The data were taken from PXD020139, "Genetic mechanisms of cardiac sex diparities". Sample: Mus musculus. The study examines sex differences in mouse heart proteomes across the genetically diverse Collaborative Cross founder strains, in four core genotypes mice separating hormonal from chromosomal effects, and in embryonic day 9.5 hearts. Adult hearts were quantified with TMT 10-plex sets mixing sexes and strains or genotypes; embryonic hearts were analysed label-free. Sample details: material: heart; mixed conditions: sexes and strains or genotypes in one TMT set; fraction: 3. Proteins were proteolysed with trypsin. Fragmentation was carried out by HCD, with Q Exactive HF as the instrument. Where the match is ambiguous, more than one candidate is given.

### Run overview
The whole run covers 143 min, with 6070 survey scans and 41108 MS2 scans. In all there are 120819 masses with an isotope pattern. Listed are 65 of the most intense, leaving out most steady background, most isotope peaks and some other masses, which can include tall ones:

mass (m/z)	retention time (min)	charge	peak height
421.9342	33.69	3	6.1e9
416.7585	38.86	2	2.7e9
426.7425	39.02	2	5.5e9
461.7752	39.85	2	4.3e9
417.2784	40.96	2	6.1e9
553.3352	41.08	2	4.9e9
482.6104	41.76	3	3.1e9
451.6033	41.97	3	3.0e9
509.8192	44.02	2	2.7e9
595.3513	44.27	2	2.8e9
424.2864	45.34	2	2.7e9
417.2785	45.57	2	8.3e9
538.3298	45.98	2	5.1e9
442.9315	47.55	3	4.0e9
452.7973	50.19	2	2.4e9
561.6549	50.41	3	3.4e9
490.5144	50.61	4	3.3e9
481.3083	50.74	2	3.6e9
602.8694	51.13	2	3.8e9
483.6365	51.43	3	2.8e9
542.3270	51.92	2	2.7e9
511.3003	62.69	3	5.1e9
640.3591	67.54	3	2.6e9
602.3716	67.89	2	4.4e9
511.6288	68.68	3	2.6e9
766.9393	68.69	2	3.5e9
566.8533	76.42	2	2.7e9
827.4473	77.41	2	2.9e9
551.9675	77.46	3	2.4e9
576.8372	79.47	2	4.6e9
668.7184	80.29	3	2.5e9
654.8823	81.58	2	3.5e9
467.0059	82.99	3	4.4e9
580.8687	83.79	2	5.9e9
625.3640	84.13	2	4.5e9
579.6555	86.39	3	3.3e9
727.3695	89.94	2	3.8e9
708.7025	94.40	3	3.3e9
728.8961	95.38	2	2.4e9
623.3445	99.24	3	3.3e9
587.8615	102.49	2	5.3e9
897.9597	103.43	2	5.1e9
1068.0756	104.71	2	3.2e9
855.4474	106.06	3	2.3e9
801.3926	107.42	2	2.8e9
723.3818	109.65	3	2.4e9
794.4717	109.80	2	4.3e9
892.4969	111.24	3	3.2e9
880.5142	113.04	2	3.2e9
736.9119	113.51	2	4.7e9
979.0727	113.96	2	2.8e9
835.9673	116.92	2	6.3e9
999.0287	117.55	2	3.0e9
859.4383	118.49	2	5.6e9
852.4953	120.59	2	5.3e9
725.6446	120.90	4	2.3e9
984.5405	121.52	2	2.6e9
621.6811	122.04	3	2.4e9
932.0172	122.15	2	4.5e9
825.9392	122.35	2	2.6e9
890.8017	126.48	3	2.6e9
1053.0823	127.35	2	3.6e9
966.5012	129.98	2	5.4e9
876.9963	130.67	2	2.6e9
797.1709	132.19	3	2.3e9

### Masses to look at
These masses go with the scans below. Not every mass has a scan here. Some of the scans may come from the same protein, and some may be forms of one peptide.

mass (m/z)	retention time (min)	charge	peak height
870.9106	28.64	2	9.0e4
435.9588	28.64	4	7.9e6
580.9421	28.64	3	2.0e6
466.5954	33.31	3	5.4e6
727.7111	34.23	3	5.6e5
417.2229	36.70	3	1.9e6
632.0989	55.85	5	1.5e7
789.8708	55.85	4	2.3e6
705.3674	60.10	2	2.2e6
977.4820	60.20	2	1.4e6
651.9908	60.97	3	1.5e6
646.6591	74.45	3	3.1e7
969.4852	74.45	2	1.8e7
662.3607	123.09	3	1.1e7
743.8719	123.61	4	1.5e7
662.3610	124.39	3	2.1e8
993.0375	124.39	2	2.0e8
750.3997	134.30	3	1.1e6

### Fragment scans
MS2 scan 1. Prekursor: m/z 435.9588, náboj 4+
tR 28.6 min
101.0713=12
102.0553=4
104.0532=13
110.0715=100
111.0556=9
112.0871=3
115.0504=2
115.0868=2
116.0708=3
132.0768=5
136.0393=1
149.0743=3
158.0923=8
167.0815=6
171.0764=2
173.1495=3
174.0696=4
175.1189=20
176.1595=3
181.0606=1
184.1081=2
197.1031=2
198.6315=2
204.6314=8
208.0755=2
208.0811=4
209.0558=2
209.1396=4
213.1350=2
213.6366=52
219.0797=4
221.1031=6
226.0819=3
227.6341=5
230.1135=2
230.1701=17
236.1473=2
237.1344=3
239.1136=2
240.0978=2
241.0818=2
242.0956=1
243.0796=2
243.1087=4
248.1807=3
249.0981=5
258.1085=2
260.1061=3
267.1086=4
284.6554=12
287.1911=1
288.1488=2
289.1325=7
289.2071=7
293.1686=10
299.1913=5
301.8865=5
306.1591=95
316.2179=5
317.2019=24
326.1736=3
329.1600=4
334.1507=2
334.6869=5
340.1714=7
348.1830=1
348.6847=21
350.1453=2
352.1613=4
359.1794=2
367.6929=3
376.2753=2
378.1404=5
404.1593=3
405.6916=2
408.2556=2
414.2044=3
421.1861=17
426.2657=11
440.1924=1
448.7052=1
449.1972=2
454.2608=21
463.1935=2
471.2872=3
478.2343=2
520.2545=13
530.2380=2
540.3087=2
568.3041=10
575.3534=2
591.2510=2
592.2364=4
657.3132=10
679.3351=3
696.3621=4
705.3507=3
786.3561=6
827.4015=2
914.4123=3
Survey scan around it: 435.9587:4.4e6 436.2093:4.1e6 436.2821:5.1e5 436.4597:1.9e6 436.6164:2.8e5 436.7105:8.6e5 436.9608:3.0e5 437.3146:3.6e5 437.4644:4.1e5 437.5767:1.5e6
Ranking:
1) (+229.16)-SHNQMQEHVDMR (confidence 99%)
Fragment ions:
imm(Q): 101.0713
imm(E): 102.0553
imm(M): 104.0532
imm(H): 110.0715
imm(R-NH3): 112.0871
y1-NH3: 158.0923
y1: 175.1189
int. HV-CO: 209.1396
b2++: 227.6341
int. QE-CO: 230.1135
whole tag: 230.1701
int. HV: 237.1344
int. EH-CO: 239.1136
int. QE-H2O: 240.0978
int. NQ: 243.1087
int. EH-H2O: 249.0981
int. QE: 258.1085
int. QM: 260.1061
int. EH: 267.1086
b3++: 284.6554
y2-H2O: 288.1488
y2-NH3: 289.1325
a1: 289.2071
y2: 306.1591
b1: 317.2019
y5++: 329.1600
b4-NH3++: 340.1714
b4++: 348.6847
int. HVD: 352.1613
y3-NH3: 404.1593
b5-NH3++: 405.6916
b5++: 414.2044
y3: 421.1861
a2: 426.2657
y7-H2O++: 448.7052
y7-NH3++: 449.1972
b2: 454.2608
b6++: 478.2343
y4: 520.2545
a3: 540.3087
b3: 568.3041
y5: 657.3132
b4-NH3: 679.3351
b4: 696.3621
y6: 786.3561
b5: 827.4015
y7: 914.4123

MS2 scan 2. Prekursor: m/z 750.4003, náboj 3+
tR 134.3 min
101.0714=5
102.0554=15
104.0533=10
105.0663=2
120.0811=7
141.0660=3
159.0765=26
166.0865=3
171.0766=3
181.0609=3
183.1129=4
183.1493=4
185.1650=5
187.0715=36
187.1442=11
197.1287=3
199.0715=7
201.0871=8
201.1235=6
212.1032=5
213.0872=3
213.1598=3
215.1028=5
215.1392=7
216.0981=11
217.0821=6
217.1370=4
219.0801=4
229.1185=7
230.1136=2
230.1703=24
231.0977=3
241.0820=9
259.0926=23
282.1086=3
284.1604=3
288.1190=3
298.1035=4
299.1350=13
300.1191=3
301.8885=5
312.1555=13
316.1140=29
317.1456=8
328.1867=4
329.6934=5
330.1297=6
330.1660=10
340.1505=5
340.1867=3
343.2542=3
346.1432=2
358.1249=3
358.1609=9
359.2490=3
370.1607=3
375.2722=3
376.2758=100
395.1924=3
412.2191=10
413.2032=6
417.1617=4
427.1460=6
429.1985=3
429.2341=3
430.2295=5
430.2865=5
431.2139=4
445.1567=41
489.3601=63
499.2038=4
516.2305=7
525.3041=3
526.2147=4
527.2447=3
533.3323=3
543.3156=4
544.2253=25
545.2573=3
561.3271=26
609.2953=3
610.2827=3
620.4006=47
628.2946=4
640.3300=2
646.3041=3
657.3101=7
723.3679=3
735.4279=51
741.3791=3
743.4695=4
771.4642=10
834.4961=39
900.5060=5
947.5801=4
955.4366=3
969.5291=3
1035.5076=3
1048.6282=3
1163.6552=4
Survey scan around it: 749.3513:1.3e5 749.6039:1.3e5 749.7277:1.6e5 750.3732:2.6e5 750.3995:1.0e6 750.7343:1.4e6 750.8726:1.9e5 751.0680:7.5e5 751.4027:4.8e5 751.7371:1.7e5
Ranking:
1) DAEEVISQTIDTIVDMIK(+229.16) (confidence 99%)
Fragment ions:
imm(Q): 101.0714
imm(E): 102.0554
imm(M): 104.0533
a2: 159.0765
int. IS-H2O: 183.1129
int. VI-CO: 185.1650
b2: 187.0715
int. TI-CO: 187.1442
int. TI-H2O: 197.1287
int. DT-H2O: 199.0715
int. AE: 201.0871
int. IS: 201.1235
int. QT-H2O: 212.1032
int. VI: 213.1598
int. VD: 215.1028
int. TI: 215.1392
int. SQ: 216.0981
int. DT: 217.0821
int. EV: 229.1185
int. QT: 230.1136
whole tag: 230.1703
int. EE-CO: 231.0977
int. EE-H2O: 241.0820
int. EE: 259.0926
a3: 288.1190
b3-H2O: 298.1035
int. SQT-H2O: 299.1350
int. TID-H2O: 312.1555
b3: 316.1140
int. SQT: 317.1456
int. IVD: 328.1867
int. AEE: 330.1297
int. TID: 330.1660
int. EEV-H2O: 340.1505
int. VDM: 346.1432
int. EEV: 358.1609
y1-NH3: 359.2490
y1: 376.2758
a4: 417.1617
b4-H2O: 427.1460
int. AEEV: 429.1985
int. EVIS: 429.2341
int. ISQT: 430.2295
int. TIDT: 431.2139
b4: 445.1567
y2: 489.3601
a5: 516.2305
b5-H2O: 526.2147
b5: 544.2253
y3: 620.4006
b6: 657.3101
y4: 735.4279
y5: 834.4961
y6: 947.5801
b9-H2O: 955.4366
y7: 1048.6282
y8: 1163.6552

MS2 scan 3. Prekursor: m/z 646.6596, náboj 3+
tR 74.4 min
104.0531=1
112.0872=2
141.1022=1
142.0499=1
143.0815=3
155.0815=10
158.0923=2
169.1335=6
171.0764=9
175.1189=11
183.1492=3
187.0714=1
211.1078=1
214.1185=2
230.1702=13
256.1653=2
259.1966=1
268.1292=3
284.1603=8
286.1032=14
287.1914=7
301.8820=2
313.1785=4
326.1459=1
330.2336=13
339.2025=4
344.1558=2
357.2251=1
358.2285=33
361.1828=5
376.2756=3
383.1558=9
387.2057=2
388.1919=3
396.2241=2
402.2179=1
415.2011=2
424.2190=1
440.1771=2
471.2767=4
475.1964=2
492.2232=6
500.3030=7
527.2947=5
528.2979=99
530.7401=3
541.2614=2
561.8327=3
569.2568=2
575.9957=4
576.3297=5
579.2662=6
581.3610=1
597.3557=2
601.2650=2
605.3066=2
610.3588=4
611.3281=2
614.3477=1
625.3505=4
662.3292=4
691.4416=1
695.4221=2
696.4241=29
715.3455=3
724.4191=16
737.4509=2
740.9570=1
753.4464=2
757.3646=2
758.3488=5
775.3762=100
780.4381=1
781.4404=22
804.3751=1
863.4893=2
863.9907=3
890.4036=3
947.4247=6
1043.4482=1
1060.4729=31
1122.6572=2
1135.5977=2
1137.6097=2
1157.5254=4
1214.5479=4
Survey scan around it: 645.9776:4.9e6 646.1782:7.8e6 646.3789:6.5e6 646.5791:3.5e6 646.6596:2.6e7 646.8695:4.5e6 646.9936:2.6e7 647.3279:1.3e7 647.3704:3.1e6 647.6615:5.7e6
Ranking:
1) (+229.16)-GAP(+15.99)GPVGPP(+15.99)GDP(+15.99)GLMGER (confidence 90%)
Fragment ions:
imm(M): 104.0531
imm(R-NH3): 112.0872
int. P(+15.99)G-CO: 143.0815
int. GP: 155.0815
y1-NH3: 158.0923
int. P(+15.99)G: 171.0764
y1: 175.1189
int. GE: 187.0714
int. PP(+15.99): 211.1078
whole tag: 230.1702
a1: 259.1966
int. P(+15.99)GP: 268.1292
int. P(+15.99)GL: 284.1603
int. P(+15.99)GD: 286.1032
b1: 287.1914
a2: 330.2336
y3-NH3: 344.1558
b2: 358.2285
y3: 361.1828
int. PP(+15.99)GD: 383.1558
y7++: 388.1919
int. P(+15.99)GLM: 415.2011
int. P(+15.99)GPVG: 424.2190
b3: 471.2767
y4-NH3: 475.1964
y4: 492.2232
a4: 500.3030
b4: 528.2979
y10++: 530.7401
int. P(+15.99)GDP(+15.99)GL: 569.2568
y11++: 579.2662
a5: 597.3557
int. P(+15.99)GLMGE: 601.2650
y5: 605.3066
b5: 625.3505
y6: 662.3292
a6: 696.4241
b6: 724.4191
a7: 753.4464
y7-H2O: 757.3646
y7-NH3: 758.3488
y7: 775.3762
b7: 781.4404
y8: 890.4036
y9: 947.4247
y10-NH3: 1043.4482
y10: 1060.4729
y11: 1157.5254
y12: 1214.5479

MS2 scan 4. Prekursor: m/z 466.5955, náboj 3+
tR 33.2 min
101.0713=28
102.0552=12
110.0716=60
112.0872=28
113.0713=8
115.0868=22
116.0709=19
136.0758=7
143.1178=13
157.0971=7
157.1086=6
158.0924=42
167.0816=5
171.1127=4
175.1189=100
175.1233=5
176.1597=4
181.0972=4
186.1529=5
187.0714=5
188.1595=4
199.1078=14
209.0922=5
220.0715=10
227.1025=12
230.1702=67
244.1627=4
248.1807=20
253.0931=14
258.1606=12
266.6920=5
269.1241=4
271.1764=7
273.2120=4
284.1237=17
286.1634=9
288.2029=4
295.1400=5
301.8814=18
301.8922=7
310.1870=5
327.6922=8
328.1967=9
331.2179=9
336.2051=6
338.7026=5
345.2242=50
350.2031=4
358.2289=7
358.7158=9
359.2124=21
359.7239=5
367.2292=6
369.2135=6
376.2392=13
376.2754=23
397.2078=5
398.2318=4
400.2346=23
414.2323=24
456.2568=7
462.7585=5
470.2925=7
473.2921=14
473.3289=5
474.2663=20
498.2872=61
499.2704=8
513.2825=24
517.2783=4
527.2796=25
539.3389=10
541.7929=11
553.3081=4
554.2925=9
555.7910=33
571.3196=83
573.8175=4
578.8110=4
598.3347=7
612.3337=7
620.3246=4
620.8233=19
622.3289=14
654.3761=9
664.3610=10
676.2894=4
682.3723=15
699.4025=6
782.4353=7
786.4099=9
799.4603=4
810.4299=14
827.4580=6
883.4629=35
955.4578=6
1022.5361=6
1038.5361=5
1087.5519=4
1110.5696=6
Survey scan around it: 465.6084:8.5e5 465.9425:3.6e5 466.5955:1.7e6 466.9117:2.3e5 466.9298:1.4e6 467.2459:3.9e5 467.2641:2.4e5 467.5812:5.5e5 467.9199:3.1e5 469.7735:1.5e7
Ranking:
1) (+229.16)-ERPSQPEGLR (confidence 99%)
Fragment ions:
imm(Q): 101.0713
imm(E): 102.0552
imm(R-NH3): 112.0872
int. GL-CO: 143.1178
y1-H2O: 157.1086
y1-NH3: 158.0924
int. GL: 171.1127
y1: 175.1189
int. EG: 187.0714
int. PE-CO: 199.1078
int. PE-H2O: 209.0922
int. PE: 227.1025
whole tag: 230.1702
b2++: 258.1606
y2-NH3: 271.1764
int. PEG: 284.1237
y5++: 286.1634
y2: 288.2029
y3-NH3: 328.1967
a1: 331.2179
y3: 345.2242
b4++: 350.2031
b1: 359.2124
int. PEGL: 397.2078
b5++: 414.2323
y4-H2O: 456.2568
b6++: 462.7585
y4: 474.2663
b2-NH3: 498.2872
b7++: 527.2796
y5-H2O: 553.3081
y5-NH3: 554.2925
b8++: 555.7910
y5: 571.3196
b9++: 612.3337
b4-NH3: 682.3723
b4: 699.4025
y7: 786.4099
a5: 799.4603
b5-NH3: 810.4299
b5: 827.4580
y8: 883.4629
y9-NH3: 1022.5361
b8: 1110.5696

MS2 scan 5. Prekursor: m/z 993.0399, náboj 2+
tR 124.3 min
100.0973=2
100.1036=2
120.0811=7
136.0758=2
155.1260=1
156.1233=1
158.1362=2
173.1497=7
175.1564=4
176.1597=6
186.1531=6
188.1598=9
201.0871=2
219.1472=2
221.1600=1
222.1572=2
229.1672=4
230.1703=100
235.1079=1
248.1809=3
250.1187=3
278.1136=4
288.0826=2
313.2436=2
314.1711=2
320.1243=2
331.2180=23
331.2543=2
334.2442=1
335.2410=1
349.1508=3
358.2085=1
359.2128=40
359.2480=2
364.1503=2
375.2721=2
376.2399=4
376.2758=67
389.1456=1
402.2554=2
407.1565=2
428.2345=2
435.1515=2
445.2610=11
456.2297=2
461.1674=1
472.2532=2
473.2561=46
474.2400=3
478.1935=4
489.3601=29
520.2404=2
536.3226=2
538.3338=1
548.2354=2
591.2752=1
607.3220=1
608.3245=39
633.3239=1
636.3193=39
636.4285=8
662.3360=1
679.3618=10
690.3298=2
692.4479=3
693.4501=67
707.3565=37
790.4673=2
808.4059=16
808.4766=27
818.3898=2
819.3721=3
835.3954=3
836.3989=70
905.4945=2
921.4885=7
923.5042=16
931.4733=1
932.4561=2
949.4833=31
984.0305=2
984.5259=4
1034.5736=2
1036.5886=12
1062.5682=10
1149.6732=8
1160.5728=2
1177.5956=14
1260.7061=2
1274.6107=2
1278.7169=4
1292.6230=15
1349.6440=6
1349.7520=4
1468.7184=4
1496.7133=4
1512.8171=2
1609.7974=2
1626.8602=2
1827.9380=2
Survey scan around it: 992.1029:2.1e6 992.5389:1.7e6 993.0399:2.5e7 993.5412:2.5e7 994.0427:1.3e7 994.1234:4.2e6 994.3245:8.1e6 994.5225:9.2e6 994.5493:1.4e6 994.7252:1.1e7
Ranking:
1) (+229.16)-ENYAELLDDGFLK(+229.16) (confidence 99%)
Fragment ions:
imm(F): 120.0811
imm(Y): 136.0758
int. AE: 201.0871
whole tag: 230.1703
int. YA: 235.1079
int. NY-CO: 250.1187
int. NY: 278.1136
int. DDG: 288.0826
int. AEL: 314.1711
int. DGF: 320.1243
a1: 331.2180
int. NYA: 349.1508
b1: 359.2128
y1-NH3: 359.2480
int. YAE: 364.1503
y1: 376.2758
int. DDGF: 435.1515
a2: 445.2610
b2-NH3: 456.2297
b2: 473.2561
int. NYAE: 478.1935
y2: 489.3601
a3: 608.3245
b3: 636.3193
y3: 636.4285
a4: 679.3618
b4-NH3: 690.3298
y4: 693.4501
b4: 707.3565
y5-H2O: 790.4673
a5: 808.4059
y5: 808.4766
b5-H2O: 818.3898
b5-NH3: 819.3721
b5: 836.3989
y6-H2O: 905.4945
a6: 921.4885
y6: 923.5042
b6-H2O: 931.4733
b6-NH3: 932.4561
b6: 949.4833
precursor-H2O++: 984.0305
precursor-NH3++: 984.5259
a7: 1034.5736
y7: 1036.5886
b7: 1062.5682
y8: 1149.6732
b8-NH3: 1160.5728
b8: 1177.5956
y9-H2O: 1260.7061
b9-H2O: 1274.6107
y9: 1278.7169
b9: 1292.6230
b10: 1349.6440
y10: 1349.7520
a11: 1468.7184
b11: 1496.7133
y11: 1512.8171
b12: 1609.7974
y12: 1626.8602

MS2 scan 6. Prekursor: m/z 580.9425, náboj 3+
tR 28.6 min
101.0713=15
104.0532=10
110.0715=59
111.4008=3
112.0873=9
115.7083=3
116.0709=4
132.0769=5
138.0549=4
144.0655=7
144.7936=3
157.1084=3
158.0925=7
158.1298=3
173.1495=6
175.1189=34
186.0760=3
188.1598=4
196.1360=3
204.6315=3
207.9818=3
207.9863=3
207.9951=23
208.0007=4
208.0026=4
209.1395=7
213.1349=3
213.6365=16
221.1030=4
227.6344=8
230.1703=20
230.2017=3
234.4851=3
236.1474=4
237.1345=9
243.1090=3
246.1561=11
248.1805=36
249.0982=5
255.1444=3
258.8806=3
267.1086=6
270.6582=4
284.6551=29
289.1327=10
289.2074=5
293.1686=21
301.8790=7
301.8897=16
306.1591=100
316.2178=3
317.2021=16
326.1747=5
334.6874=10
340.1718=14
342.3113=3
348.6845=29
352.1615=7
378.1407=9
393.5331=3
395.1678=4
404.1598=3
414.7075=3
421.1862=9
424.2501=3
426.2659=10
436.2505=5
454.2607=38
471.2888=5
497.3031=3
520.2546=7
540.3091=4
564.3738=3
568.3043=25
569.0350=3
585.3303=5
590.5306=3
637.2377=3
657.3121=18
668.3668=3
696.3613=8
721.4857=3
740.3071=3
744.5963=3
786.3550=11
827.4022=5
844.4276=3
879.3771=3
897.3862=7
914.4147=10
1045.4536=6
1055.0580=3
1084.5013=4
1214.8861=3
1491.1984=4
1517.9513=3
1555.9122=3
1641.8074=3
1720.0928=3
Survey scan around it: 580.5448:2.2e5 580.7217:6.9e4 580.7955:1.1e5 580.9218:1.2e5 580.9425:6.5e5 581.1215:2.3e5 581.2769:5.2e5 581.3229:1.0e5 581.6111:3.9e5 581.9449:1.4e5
Same neutral mass as scan 1, at another charge and at about the same time. The peaks in common include that scan's b5, y1, y2, y3, y4, y5, y6 and y7.
Ranking:
1) (+229.16)-SHNQMQEHVDMR (confidence 99%)
Fragment ions:
imm(Q): 101.0713
imm(M): 104.0532
imm(H): 110.0715
imm(R-NH3): 112.0873
y1-H2O: 157.1084
y1-NH3: 158.0925
y1: 175.1189
int. HV-CO: 209.1395
b2++: 227.6344
whole tag: 230.1703
int. HV: 237.1345
int. NQ: 243.1090
int. EH-H2O: 249.0982
int. EH: 267.1086
b3++: 284.6551
y2-NH3: 289.1327
a1: 289.2074
y2: 306.1591
b1: 317.2021
b4-NH3++: 340.1718
b4++: 348.6845
int. HVD: 352.1615
int. QEH: 395.1678
y3-NH3: 404.1598
y3: 421.1862
a2: 426.2659
b2-H2O: 436.2505
b2: 454.2607
y4: 520.2546
a3: 540.3091
b3: 568.3043
y5: 657.3121
a4: 668.3668
b4: 696.3613
y6: 786.3550
b5: 827.4022
y7-NH3: 897.3862
y7: 914.4147
y8: 1045.4536
b7: 1084.5013

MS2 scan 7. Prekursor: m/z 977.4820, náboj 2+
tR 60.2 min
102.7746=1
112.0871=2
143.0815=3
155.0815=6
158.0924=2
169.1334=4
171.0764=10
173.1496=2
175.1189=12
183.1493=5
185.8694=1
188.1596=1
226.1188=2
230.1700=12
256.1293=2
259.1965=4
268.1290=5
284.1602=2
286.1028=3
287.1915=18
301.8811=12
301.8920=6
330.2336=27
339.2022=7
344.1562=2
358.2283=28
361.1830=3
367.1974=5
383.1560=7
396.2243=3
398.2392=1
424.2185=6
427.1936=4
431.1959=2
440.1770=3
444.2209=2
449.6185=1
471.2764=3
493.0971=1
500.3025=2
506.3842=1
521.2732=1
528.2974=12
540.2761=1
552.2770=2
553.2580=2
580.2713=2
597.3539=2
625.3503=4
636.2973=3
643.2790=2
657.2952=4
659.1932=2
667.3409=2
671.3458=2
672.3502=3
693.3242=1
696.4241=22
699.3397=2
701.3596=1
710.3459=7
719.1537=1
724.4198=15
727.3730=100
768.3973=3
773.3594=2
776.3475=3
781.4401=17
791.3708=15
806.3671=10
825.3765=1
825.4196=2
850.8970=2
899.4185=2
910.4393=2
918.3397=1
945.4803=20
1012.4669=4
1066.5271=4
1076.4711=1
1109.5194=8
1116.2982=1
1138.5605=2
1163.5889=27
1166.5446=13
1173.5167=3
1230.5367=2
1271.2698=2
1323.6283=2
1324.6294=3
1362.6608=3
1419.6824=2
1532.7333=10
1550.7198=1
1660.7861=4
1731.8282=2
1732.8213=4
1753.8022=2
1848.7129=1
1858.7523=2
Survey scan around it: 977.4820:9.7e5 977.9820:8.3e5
Against scan 3, this peptide measures about 15.99 Da heavier. Shared peaks include that scan's b2, b3, b4, b5, b6, b7, y1 and y3. Shifted by that mass: that scan's y7 to 791.3708, y10 to 1076.4711, y11 to 1173.5167, y12 to 1230.5367.
Ranking:
1) (+229.16)-GAP(+15.99)GPVGPP(+15.99)GDP(+15.99)GLM(+15.99)GER (confidence 75%)
2) none of these (confidence 25%)
Fragment ions:
imm(R-NH3): 112.0871
y1-NH3: 158.0924
y1: 175.1189
whole tag: 230.1700
a1: 259.1965
int. P(+15.99)GP: 268.1290
int. P(+15.99)GL: 284.1602
int. P(+15.99)GD: 286.1028
b1: 287.1915
a2: 330.2336
y3-NH3: 344.1562
b2: 358.2283
y3: 361.1830
int. P(+15.99)GPV: 367.1974
int. PP(+15.99)GD: 383.1560
int. P(+15.99)GPVG: 424.2185
int. P(+15.99)GLM(+15.99): 431.1959
y4-CH4SO: 444.2209
b3: 471.2764
a4: 500.3025
int. P(+15.99)GPVGP: 521.2732
b4: 528.2974
a5: 597.3539
b5: 625.3503
a6: 696.4241
b6: 724.4198
y7-CH4SO: 727.3730
y7-H2O: 773.3594
b7: 781.4401
y7: 791.3708
y17-H2O++: 825.3765
y9-CH4SO: 899.4185
precursor-CH4SO++: 945.4803
y10-CH4SO: 1012.4669
y10: 1076.4711
y11-CH4SO: 1109.5194
b11: 1163.5889
y12-CH4SO: 1166.5446
y11: 1173.5167
y12: 1230.5367
y14-CH4SO: 1362.6608
y15-CH4SO: 1419.6824
y16-CH4SO: 1532.7333

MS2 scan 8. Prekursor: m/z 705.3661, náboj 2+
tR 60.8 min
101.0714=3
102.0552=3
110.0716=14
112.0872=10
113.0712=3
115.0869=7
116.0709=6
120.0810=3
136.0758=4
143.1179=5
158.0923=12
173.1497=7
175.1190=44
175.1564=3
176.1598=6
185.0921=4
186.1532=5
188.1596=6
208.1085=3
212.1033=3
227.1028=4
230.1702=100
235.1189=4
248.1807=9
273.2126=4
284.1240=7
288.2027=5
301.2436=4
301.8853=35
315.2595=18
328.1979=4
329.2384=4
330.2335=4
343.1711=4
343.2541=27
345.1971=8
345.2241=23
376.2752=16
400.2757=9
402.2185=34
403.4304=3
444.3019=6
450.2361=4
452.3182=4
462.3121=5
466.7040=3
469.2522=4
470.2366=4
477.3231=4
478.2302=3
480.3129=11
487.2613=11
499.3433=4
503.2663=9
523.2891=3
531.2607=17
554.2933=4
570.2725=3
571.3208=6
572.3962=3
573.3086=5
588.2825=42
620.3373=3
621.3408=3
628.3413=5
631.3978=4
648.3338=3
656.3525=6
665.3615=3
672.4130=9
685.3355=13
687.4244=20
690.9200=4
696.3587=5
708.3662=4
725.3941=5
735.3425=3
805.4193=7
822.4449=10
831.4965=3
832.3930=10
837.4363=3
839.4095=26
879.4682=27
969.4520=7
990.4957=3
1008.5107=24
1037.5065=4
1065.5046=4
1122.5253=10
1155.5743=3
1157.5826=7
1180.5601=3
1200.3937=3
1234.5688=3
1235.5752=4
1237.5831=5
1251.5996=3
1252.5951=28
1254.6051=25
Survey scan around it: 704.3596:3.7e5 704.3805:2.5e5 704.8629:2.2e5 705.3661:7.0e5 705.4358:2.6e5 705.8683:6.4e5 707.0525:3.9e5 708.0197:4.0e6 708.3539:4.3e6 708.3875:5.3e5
Ranking:
1) (+229.16)-GDEGPPGPEGLR (confidence 99%)
Fragment ions:
imm(E): 102.0552
imm(R-NH3): 112.0872
y1-NH3: 158.0923
y1: 175.1190
whole tag: 230.1702
int. EGP: 284.1240
y2: 288.2027
y3-NH3: 328.1979
y3: 345.2241
b2: 402.2185
int. PPGPE: 478.2302
a3: 503.2663
b3: 531.2607
y5-NH3: 554.2933
b4-H2O: 570.2725
y5: 571.3208
b4: 588.2825
y6: 628.3413
b5: 685.3355
precursor-H2O++: 696.3587
y7-NH3: 708.3662
y7: 725.3941
y8-NH3: 805.4193
y8: 822.4449
b7: 839.4095
y9: 879.4682
y10-H2O: 990.4957
y10: 1008.5107
a9: 1037.5065
b9: 1065.5046
b10: 1122.5253

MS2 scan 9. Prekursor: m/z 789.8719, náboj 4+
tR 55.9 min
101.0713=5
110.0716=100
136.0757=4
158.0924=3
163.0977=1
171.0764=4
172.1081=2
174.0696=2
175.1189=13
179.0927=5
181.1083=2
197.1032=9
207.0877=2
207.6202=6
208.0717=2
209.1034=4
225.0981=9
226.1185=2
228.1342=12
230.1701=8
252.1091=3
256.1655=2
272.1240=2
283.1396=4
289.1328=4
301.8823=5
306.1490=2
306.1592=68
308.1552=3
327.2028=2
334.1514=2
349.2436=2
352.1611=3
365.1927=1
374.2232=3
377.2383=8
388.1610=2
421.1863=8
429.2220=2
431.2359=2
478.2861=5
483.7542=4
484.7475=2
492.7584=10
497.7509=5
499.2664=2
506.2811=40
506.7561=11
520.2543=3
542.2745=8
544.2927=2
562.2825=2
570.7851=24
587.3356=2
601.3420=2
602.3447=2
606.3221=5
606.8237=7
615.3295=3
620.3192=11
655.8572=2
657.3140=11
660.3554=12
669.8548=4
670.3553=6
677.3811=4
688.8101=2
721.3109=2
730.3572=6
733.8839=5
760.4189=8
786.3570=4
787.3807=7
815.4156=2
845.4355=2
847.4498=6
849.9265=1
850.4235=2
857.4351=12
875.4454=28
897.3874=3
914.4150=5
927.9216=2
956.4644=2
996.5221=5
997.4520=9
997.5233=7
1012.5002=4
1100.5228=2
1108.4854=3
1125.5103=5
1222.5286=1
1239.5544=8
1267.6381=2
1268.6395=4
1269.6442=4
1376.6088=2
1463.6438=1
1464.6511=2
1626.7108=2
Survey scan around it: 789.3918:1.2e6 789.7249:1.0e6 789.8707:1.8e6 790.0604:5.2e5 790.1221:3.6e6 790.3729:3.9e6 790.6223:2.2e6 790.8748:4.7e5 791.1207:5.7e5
Against scan 1, the neutral mass is about 1415.65 Da heavier. Shared peaks include that scan's y1, y2, y3, y4, y5, y6 and y7.
Ranking:
1) (+229.16)-FEPGQSHAGVVQYSHNQM(+15.99)QEHVDMR (confidence 99%)
Fragment ions:
imm(Q): 101.0713
imm(H): 110.0716
imm(Y): 136.0757
y1-NH3: 158.0924
y1: 175.1189
int. HA-CO: 181.1083
int. SH-CO: 197.1032
int. SH-H2O: 207.0877
int. HA: 209.1034
int. SH: 225.0981
int. VQ: 228.1342
whole tag: 230.1701
int. HN: 252.1091
int. GVV: 256.1655
int. PGQ: 283.1396
y2-NH3: 289.1328
y2: 306.1592
int. VVQ: 327.2028
a1: 349.2436
int. HVD: 352.1611
int. HAGV: 365.1927
b1: 377.2383
int. YSH: 388.1610
y3: 421.1863
a2: 478.2861
b7-H2O++: 497.7509
b2: 506.2811
b7++: 506.7561
y4: 520.2543
b8++: 542.2745
b9++: 570.7851
b10++: 620.3192
y5: 657.3140
b4: 660.3554
b11++: 669.8548
b11++ isotope: 670.3553
b12++: 733.8839
y6: 786.3570
b13++: 815.4156
a6: 847.4498
b14-H2O++: 849.9265
b14-NH3++: 850.4235
b6-H2O: 857.4351
b6: 875.4454
y7-NH3: 897.3874
y7: 914.4150
y8-CH4SO: 997.4520
b7: 1012.5002
y9-CH4SO: 1125.5103
y10-CH4SO: 1239.5544
y11-CH4SO: 1376.6088
y12-CH4SO: 1463.6438
y12-CH4SO isotope: 1464.6511
y13-CH4SO: 1626.7108

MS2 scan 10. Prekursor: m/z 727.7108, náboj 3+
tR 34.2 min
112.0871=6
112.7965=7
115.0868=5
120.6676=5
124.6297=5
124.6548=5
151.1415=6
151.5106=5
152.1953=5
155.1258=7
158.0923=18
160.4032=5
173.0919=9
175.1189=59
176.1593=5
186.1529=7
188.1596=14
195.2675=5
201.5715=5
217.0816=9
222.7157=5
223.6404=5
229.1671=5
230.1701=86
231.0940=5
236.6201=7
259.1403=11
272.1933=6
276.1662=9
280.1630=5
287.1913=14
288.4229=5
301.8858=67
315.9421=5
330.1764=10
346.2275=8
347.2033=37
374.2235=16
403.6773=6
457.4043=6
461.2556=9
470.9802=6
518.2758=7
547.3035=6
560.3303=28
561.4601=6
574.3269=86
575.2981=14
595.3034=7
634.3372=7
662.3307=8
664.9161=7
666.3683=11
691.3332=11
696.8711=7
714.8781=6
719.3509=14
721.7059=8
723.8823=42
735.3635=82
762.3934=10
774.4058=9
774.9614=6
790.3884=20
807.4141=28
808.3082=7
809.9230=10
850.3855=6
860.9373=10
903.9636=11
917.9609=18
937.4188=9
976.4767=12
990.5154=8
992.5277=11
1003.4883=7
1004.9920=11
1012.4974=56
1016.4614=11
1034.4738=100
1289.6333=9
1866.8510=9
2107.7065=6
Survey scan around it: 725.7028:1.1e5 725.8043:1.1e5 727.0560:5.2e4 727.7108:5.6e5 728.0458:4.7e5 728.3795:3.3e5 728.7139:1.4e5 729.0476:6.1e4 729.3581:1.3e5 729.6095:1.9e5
Ranking:
1) (+229.16)-GSSGGSGAK(+229.16)PSDTASEATR (confidence 99%)
Fragment ions:
imm(R-NH3): 112.0871
y1-NH3: 158.0923
int. TA: 173.0919
y1: 175.1189
int. DT: 217.0816
whole tag: 230.1701
y2-NH3: 259.1403
y2: 276.1662
b1: 287.1913
y3-NH3: 330.1764
a2: 346.2275
y3: 347.2033
b2: 374.2235
b3: 461.2556
b4: 518.2758
a5: 547.3035
b9++: 574.3269
b5: 575.2981
a6: 634.3372
b6: 662.3307
b11++: 666.3683
b12-H2O++: 714.8781
b7: 719.3509
precursor-H2O+++: 721.7059
b12++: 723.8823
y7: 735.3635
a8: 762.3934
b13++: 774.4058
b8: 790.3884
b14++: 809.9230
y8: 850.3855
y16++: 860.9373
b16++: 917.9609
y9: 937.4188
y10-H2O: 1016.4614
y10: 1034.4738

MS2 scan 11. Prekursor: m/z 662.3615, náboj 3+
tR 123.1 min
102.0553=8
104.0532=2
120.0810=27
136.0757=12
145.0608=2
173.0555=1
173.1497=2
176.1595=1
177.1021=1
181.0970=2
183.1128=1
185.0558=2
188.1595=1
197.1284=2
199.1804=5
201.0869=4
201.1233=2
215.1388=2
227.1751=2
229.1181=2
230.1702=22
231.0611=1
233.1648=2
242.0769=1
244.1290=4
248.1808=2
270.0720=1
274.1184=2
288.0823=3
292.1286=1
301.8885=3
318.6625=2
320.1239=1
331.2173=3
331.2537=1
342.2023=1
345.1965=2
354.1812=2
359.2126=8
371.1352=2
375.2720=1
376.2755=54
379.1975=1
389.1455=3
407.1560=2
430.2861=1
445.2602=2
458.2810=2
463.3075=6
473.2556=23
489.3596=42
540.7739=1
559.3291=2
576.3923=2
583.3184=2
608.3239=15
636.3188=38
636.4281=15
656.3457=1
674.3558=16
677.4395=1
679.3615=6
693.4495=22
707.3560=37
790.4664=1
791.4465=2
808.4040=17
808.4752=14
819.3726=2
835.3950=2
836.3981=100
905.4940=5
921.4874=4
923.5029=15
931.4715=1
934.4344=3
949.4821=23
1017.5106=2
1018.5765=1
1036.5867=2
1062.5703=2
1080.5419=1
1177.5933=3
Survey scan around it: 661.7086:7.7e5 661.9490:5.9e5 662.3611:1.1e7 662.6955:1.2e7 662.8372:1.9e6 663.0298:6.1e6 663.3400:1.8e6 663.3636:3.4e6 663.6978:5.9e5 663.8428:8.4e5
The same neutral mass as scan 5, at another charge. Recurring here: scan 5's b8, y1, y2, y3, y4, y5, y6 and y7.
Ranking:
1) (+229.16)-ENYAELLDDGFLK(+229.16) (confidence 99%)
Fragment ions:
imm(E): 102.0553
imm(F): 120.0810
imm(Y): 136.0757
int. DG-CO: 145.0608
int. DG: 173.0555
int. LL-CO: 199.1804
int. AE: 201.0869
int. LD-CO: 201.1233
int. LL: 227.1751
int. LD: 229.1181
whole tag: 230.1702
int. DD: 231.0611
int. DDG: 288.0823
int. DGF: 320.1239
a1: 331.2173
int. LLD: 342.2023
b1: 359.2126
y1: 376.2755
a2: 445.2602
b2: 473.2556
y2: 489.3596
a3: 608.3239
b3: 636.3188
y3: 636.4281
a4: 679.3615
y4: 693.4495
b4: 707.3560
y5-H2O: 790.4664
y5-NH3: 791.4465
a5: 808.4040
y5: 808.4752
b5-NH3: 819.3726
b5: 836.3981
y6-H2O: 905.4940
a6: 921.4874
y6: 923.5029
b6-H2O: 931.4715
b6: 949.4821
y7-H2O: 1018.5765
y7: 1036.5867
b7: 1062.5703
b8: 1177.5933

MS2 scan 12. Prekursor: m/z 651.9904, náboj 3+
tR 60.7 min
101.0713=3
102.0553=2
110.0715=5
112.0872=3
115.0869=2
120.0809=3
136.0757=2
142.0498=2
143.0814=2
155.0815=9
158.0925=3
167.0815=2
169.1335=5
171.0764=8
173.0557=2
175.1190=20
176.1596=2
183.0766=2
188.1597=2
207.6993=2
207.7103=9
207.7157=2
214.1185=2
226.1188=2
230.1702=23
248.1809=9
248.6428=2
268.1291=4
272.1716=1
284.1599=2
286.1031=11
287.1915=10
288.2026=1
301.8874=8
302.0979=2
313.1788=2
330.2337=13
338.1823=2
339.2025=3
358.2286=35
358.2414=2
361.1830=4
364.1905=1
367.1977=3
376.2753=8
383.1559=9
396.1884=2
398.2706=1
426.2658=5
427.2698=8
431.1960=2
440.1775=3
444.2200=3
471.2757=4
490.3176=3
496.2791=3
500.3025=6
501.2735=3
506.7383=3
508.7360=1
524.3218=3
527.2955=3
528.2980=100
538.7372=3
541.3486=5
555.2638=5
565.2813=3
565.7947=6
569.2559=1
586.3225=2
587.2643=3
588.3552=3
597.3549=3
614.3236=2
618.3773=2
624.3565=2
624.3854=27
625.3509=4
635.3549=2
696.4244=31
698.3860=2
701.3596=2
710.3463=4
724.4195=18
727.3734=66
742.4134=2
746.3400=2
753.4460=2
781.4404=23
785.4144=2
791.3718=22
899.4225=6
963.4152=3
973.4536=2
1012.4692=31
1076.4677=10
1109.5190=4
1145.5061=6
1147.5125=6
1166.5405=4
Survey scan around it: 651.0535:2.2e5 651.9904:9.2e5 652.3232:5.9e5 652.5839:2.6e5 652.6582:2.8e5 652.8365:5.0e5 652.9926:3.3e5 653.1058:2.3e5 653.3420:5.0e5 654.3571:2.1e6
Relative to scan 3, the neutral mass is about 15.99 Da heavier. The peaks in common include that scan's b2, b3, b4, b5, b6, b7, y1 and y3. Moved by the same mass, divided by the ion's charge: scan 3's y7 to 791.3718, y7++ to 396.1884, y9 to 963.4152, y10 to 1076.4677, y10++ to 538.7372.
Ranking:
1) (+229.16)-GAP(+15.99)GPVGPP(+15.99)GDP(+15.99)GLM(+15.99)GER (confidence 75%)
2) none of these (confidence 25%)
Fragment ions:
imm(E): 102.0553
imm(R-NH3): 112.0872
y1-NH3: 158.0925
y1: 175.1190
whole tag: 230.1702
int. P(+15.99)GP: 268.1291
int. P(+15.99)GL: 284.1599
int. P(+15.99)GD: 286.1031
b1: 287.1915
a2: 330.2337
b2: 358.2286
y3: 361.1830
y7-CH4SO++: 364.1905
int. P(+15.99)GPV: 367.1977
int. PP(+15.99)GD: 383.1559
y7++: 396.1884
int. P(+15.99)GLM(+15.99): 431.1960
y4-CH4SO: 444.2200
b3: 471.2757
a4: 500.3025
y10-CH4SO++: 506.7383
b4: 528.2980
y10++: 538.7372
y11-CH4SO++: 555.2638
int. P(+15.99)GDP(+15.99)GL: 569.2559
y11++: 587.2643
a5: 597.3549
y6-CH4SO: 614.3236
b5: 625.3509
a6: 696.4244
b6: 724.4195
y7-CH4SO: 727.3734
a7: 753.4460
b7: 781.4404
y7: 791.3718
y9-CH4SO: 899.4225
y9: 963.4152
y10-CH4SO: 1012.4692
y10: 1076.4677
y11-CH4SO: 1109.5190
y12-CH4SO: 1166.5405

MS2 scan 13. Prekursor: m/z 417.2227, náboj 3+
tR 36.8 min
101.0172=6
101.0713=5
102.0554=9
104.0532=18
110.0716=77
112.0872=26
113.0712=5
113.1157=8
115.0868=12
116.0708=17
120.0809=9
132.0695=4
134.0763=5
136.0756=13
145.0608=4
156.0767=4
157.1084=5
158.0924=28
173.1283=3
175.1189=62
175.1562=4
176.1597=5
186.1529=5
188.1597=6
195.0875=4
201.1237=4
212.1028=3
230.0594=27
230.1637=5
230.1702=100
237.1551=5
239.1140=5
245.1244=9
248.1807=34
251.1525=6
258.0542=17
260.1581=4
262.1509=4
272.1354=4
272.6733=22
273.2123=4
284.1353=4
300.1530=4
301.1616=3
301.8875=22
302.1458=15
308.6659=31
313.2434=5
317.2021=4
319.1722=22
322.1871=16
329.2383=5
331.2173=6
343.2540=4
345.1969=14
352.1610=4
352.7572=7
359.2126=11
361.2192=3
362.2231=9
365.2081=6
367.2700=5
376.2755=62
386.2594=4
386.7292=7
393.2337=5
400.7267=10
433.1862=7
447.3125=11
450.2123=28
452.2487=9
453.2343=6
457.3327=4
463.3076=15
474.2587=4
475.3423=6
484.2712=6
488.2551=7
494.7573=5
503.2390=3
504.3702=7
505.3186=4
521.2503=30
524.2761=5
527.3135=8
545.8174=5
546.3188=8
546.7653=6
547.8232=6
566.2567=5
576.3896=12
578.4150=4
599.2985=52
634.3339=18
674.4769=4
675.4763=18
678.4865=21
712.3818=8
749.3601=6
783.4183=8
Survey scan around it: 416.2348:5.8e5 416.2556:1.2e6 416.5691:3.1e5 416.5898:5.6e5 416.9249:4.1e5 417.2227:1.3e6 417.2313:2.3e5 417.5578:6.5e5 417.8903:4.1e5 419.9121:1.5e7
Ranking:
1) (+229.16)-DRDLAMGSR (confidence 99%)
Fragment ions:
imm(M): 104.0532
imm(R-NH3): 112.0872
y1-H2O: 157.1084
y1-NH3: 158.0924
y1: 175.1189
whole tag: 230.1702
y2-NH3: 245.1244
b2++: 251.1525
y2: 262.1509
b3-NH3++: 300.1530
y3-H2O: 301.1616
y3-NH3: 302.1458
b3++: 308.6659
a1: 317.2021
y3: 319.1722
b1: 345.1969
b4++: 365.2081
b5++: 400.7267
y4-NH3: 433.1862
y4: 450.2123
y8++: 453.2343
b2-NH3: 484.2712
b7++: 494.7573
y5-H2O: 503.2390
y5: 521.2503
b3-NH3: 599.2985
y6: 634.3339
b4-NH3: 712.3818
y7: 749.3601
b5-NH3: 783.4183

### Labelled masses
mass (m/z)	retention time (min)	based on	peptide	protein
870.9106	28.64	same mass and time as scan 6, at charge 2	(+229.16)-SHNQMQEHVDMR	Col6a1
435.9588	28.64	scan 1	(+229.16)-SHNQMQEHVDMR	Col6a1
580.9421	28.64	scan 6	(+229.16)-SHNQMQEHVDMR	Col6a1
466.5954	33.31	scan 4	(+229.16)-ERPSQPEGLR	Eif4g1
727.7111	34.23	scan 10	(+229.16)-GSSGGSGAK(+229.16)PSDTASEATR	Eif4g1
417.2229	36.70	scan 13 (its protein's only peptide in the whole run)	(+229.16)-DRDLAMGSR	Ccdc9b (rests on one peptide)
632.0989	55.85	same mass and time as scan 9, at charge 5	(+229.16)-FEPGQSHAGVVQYSHNQM(+15.99)QEHVDMR	Col6a1
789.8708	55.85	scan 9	(+229.16)-FEPGQSHAGVVQYSHNQM(+15.99)QEHVDMR	Col6a1
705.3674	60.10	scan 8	(+229.16)-GDEGPPGPEGLR	Col6a1
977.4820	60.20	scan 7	(+229.16)-GAP(+15.99)GPVGPP(+15.99)GDP(+15.99)GLM(+15.99)GER (uncertain)	Col6a1, if the peptide is right
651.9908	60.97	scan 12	(+229.16)-GAP(+15.99)GPVGPP(+15.99)GDP(+15.99)GLM(+15.99)GER (uncertain)	Col6a1, if the peptide is right
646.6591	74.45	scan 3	(+229.16)-GAP(+15.99)GPVGPP(+15.99)GDP(+15.99)GLMGER	Col6a1
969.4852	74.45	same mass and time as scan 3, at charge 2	(+229.16)-GAP(+15.99)GPVGPP(+15.99)GDP(+15.99)GLMGER	Col6a1
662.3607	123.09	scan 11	(+229.16)-ENYAELLDDGFLK(+229.16)	Col6a1
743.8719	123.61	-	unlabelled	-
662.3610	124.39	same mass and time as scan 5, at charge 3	(+229.16)-ENYAELLDDGFLK(+229.16)	Col6a1
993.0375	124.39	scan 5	(+229.16)-ENYAELLDDGFLK(+229.16)	Col6a1
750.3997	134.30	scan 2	DAEEVISQTIDTIVDMIK(+229.16)	Col6a1

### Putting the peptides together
- Scans 1, 2, 3, 5, 6, 8, 9 and 11: 6 peptides of Collagen alpha-1(VI) chain (Col6a1, Q04857). These scans cover residues 222-239, 478-507, 652-676 and 788-800 of its 1025 residues. Scans 7 and 12 may belong here too.
- Scans 4 and 10: 2 peptides of Eukaryotic translation initiation factor 4 gamma 1 (Eif4g1, Q6NZJ6). These scans cover residues 1100-1118 and 1198-1207 of its 1600 residues.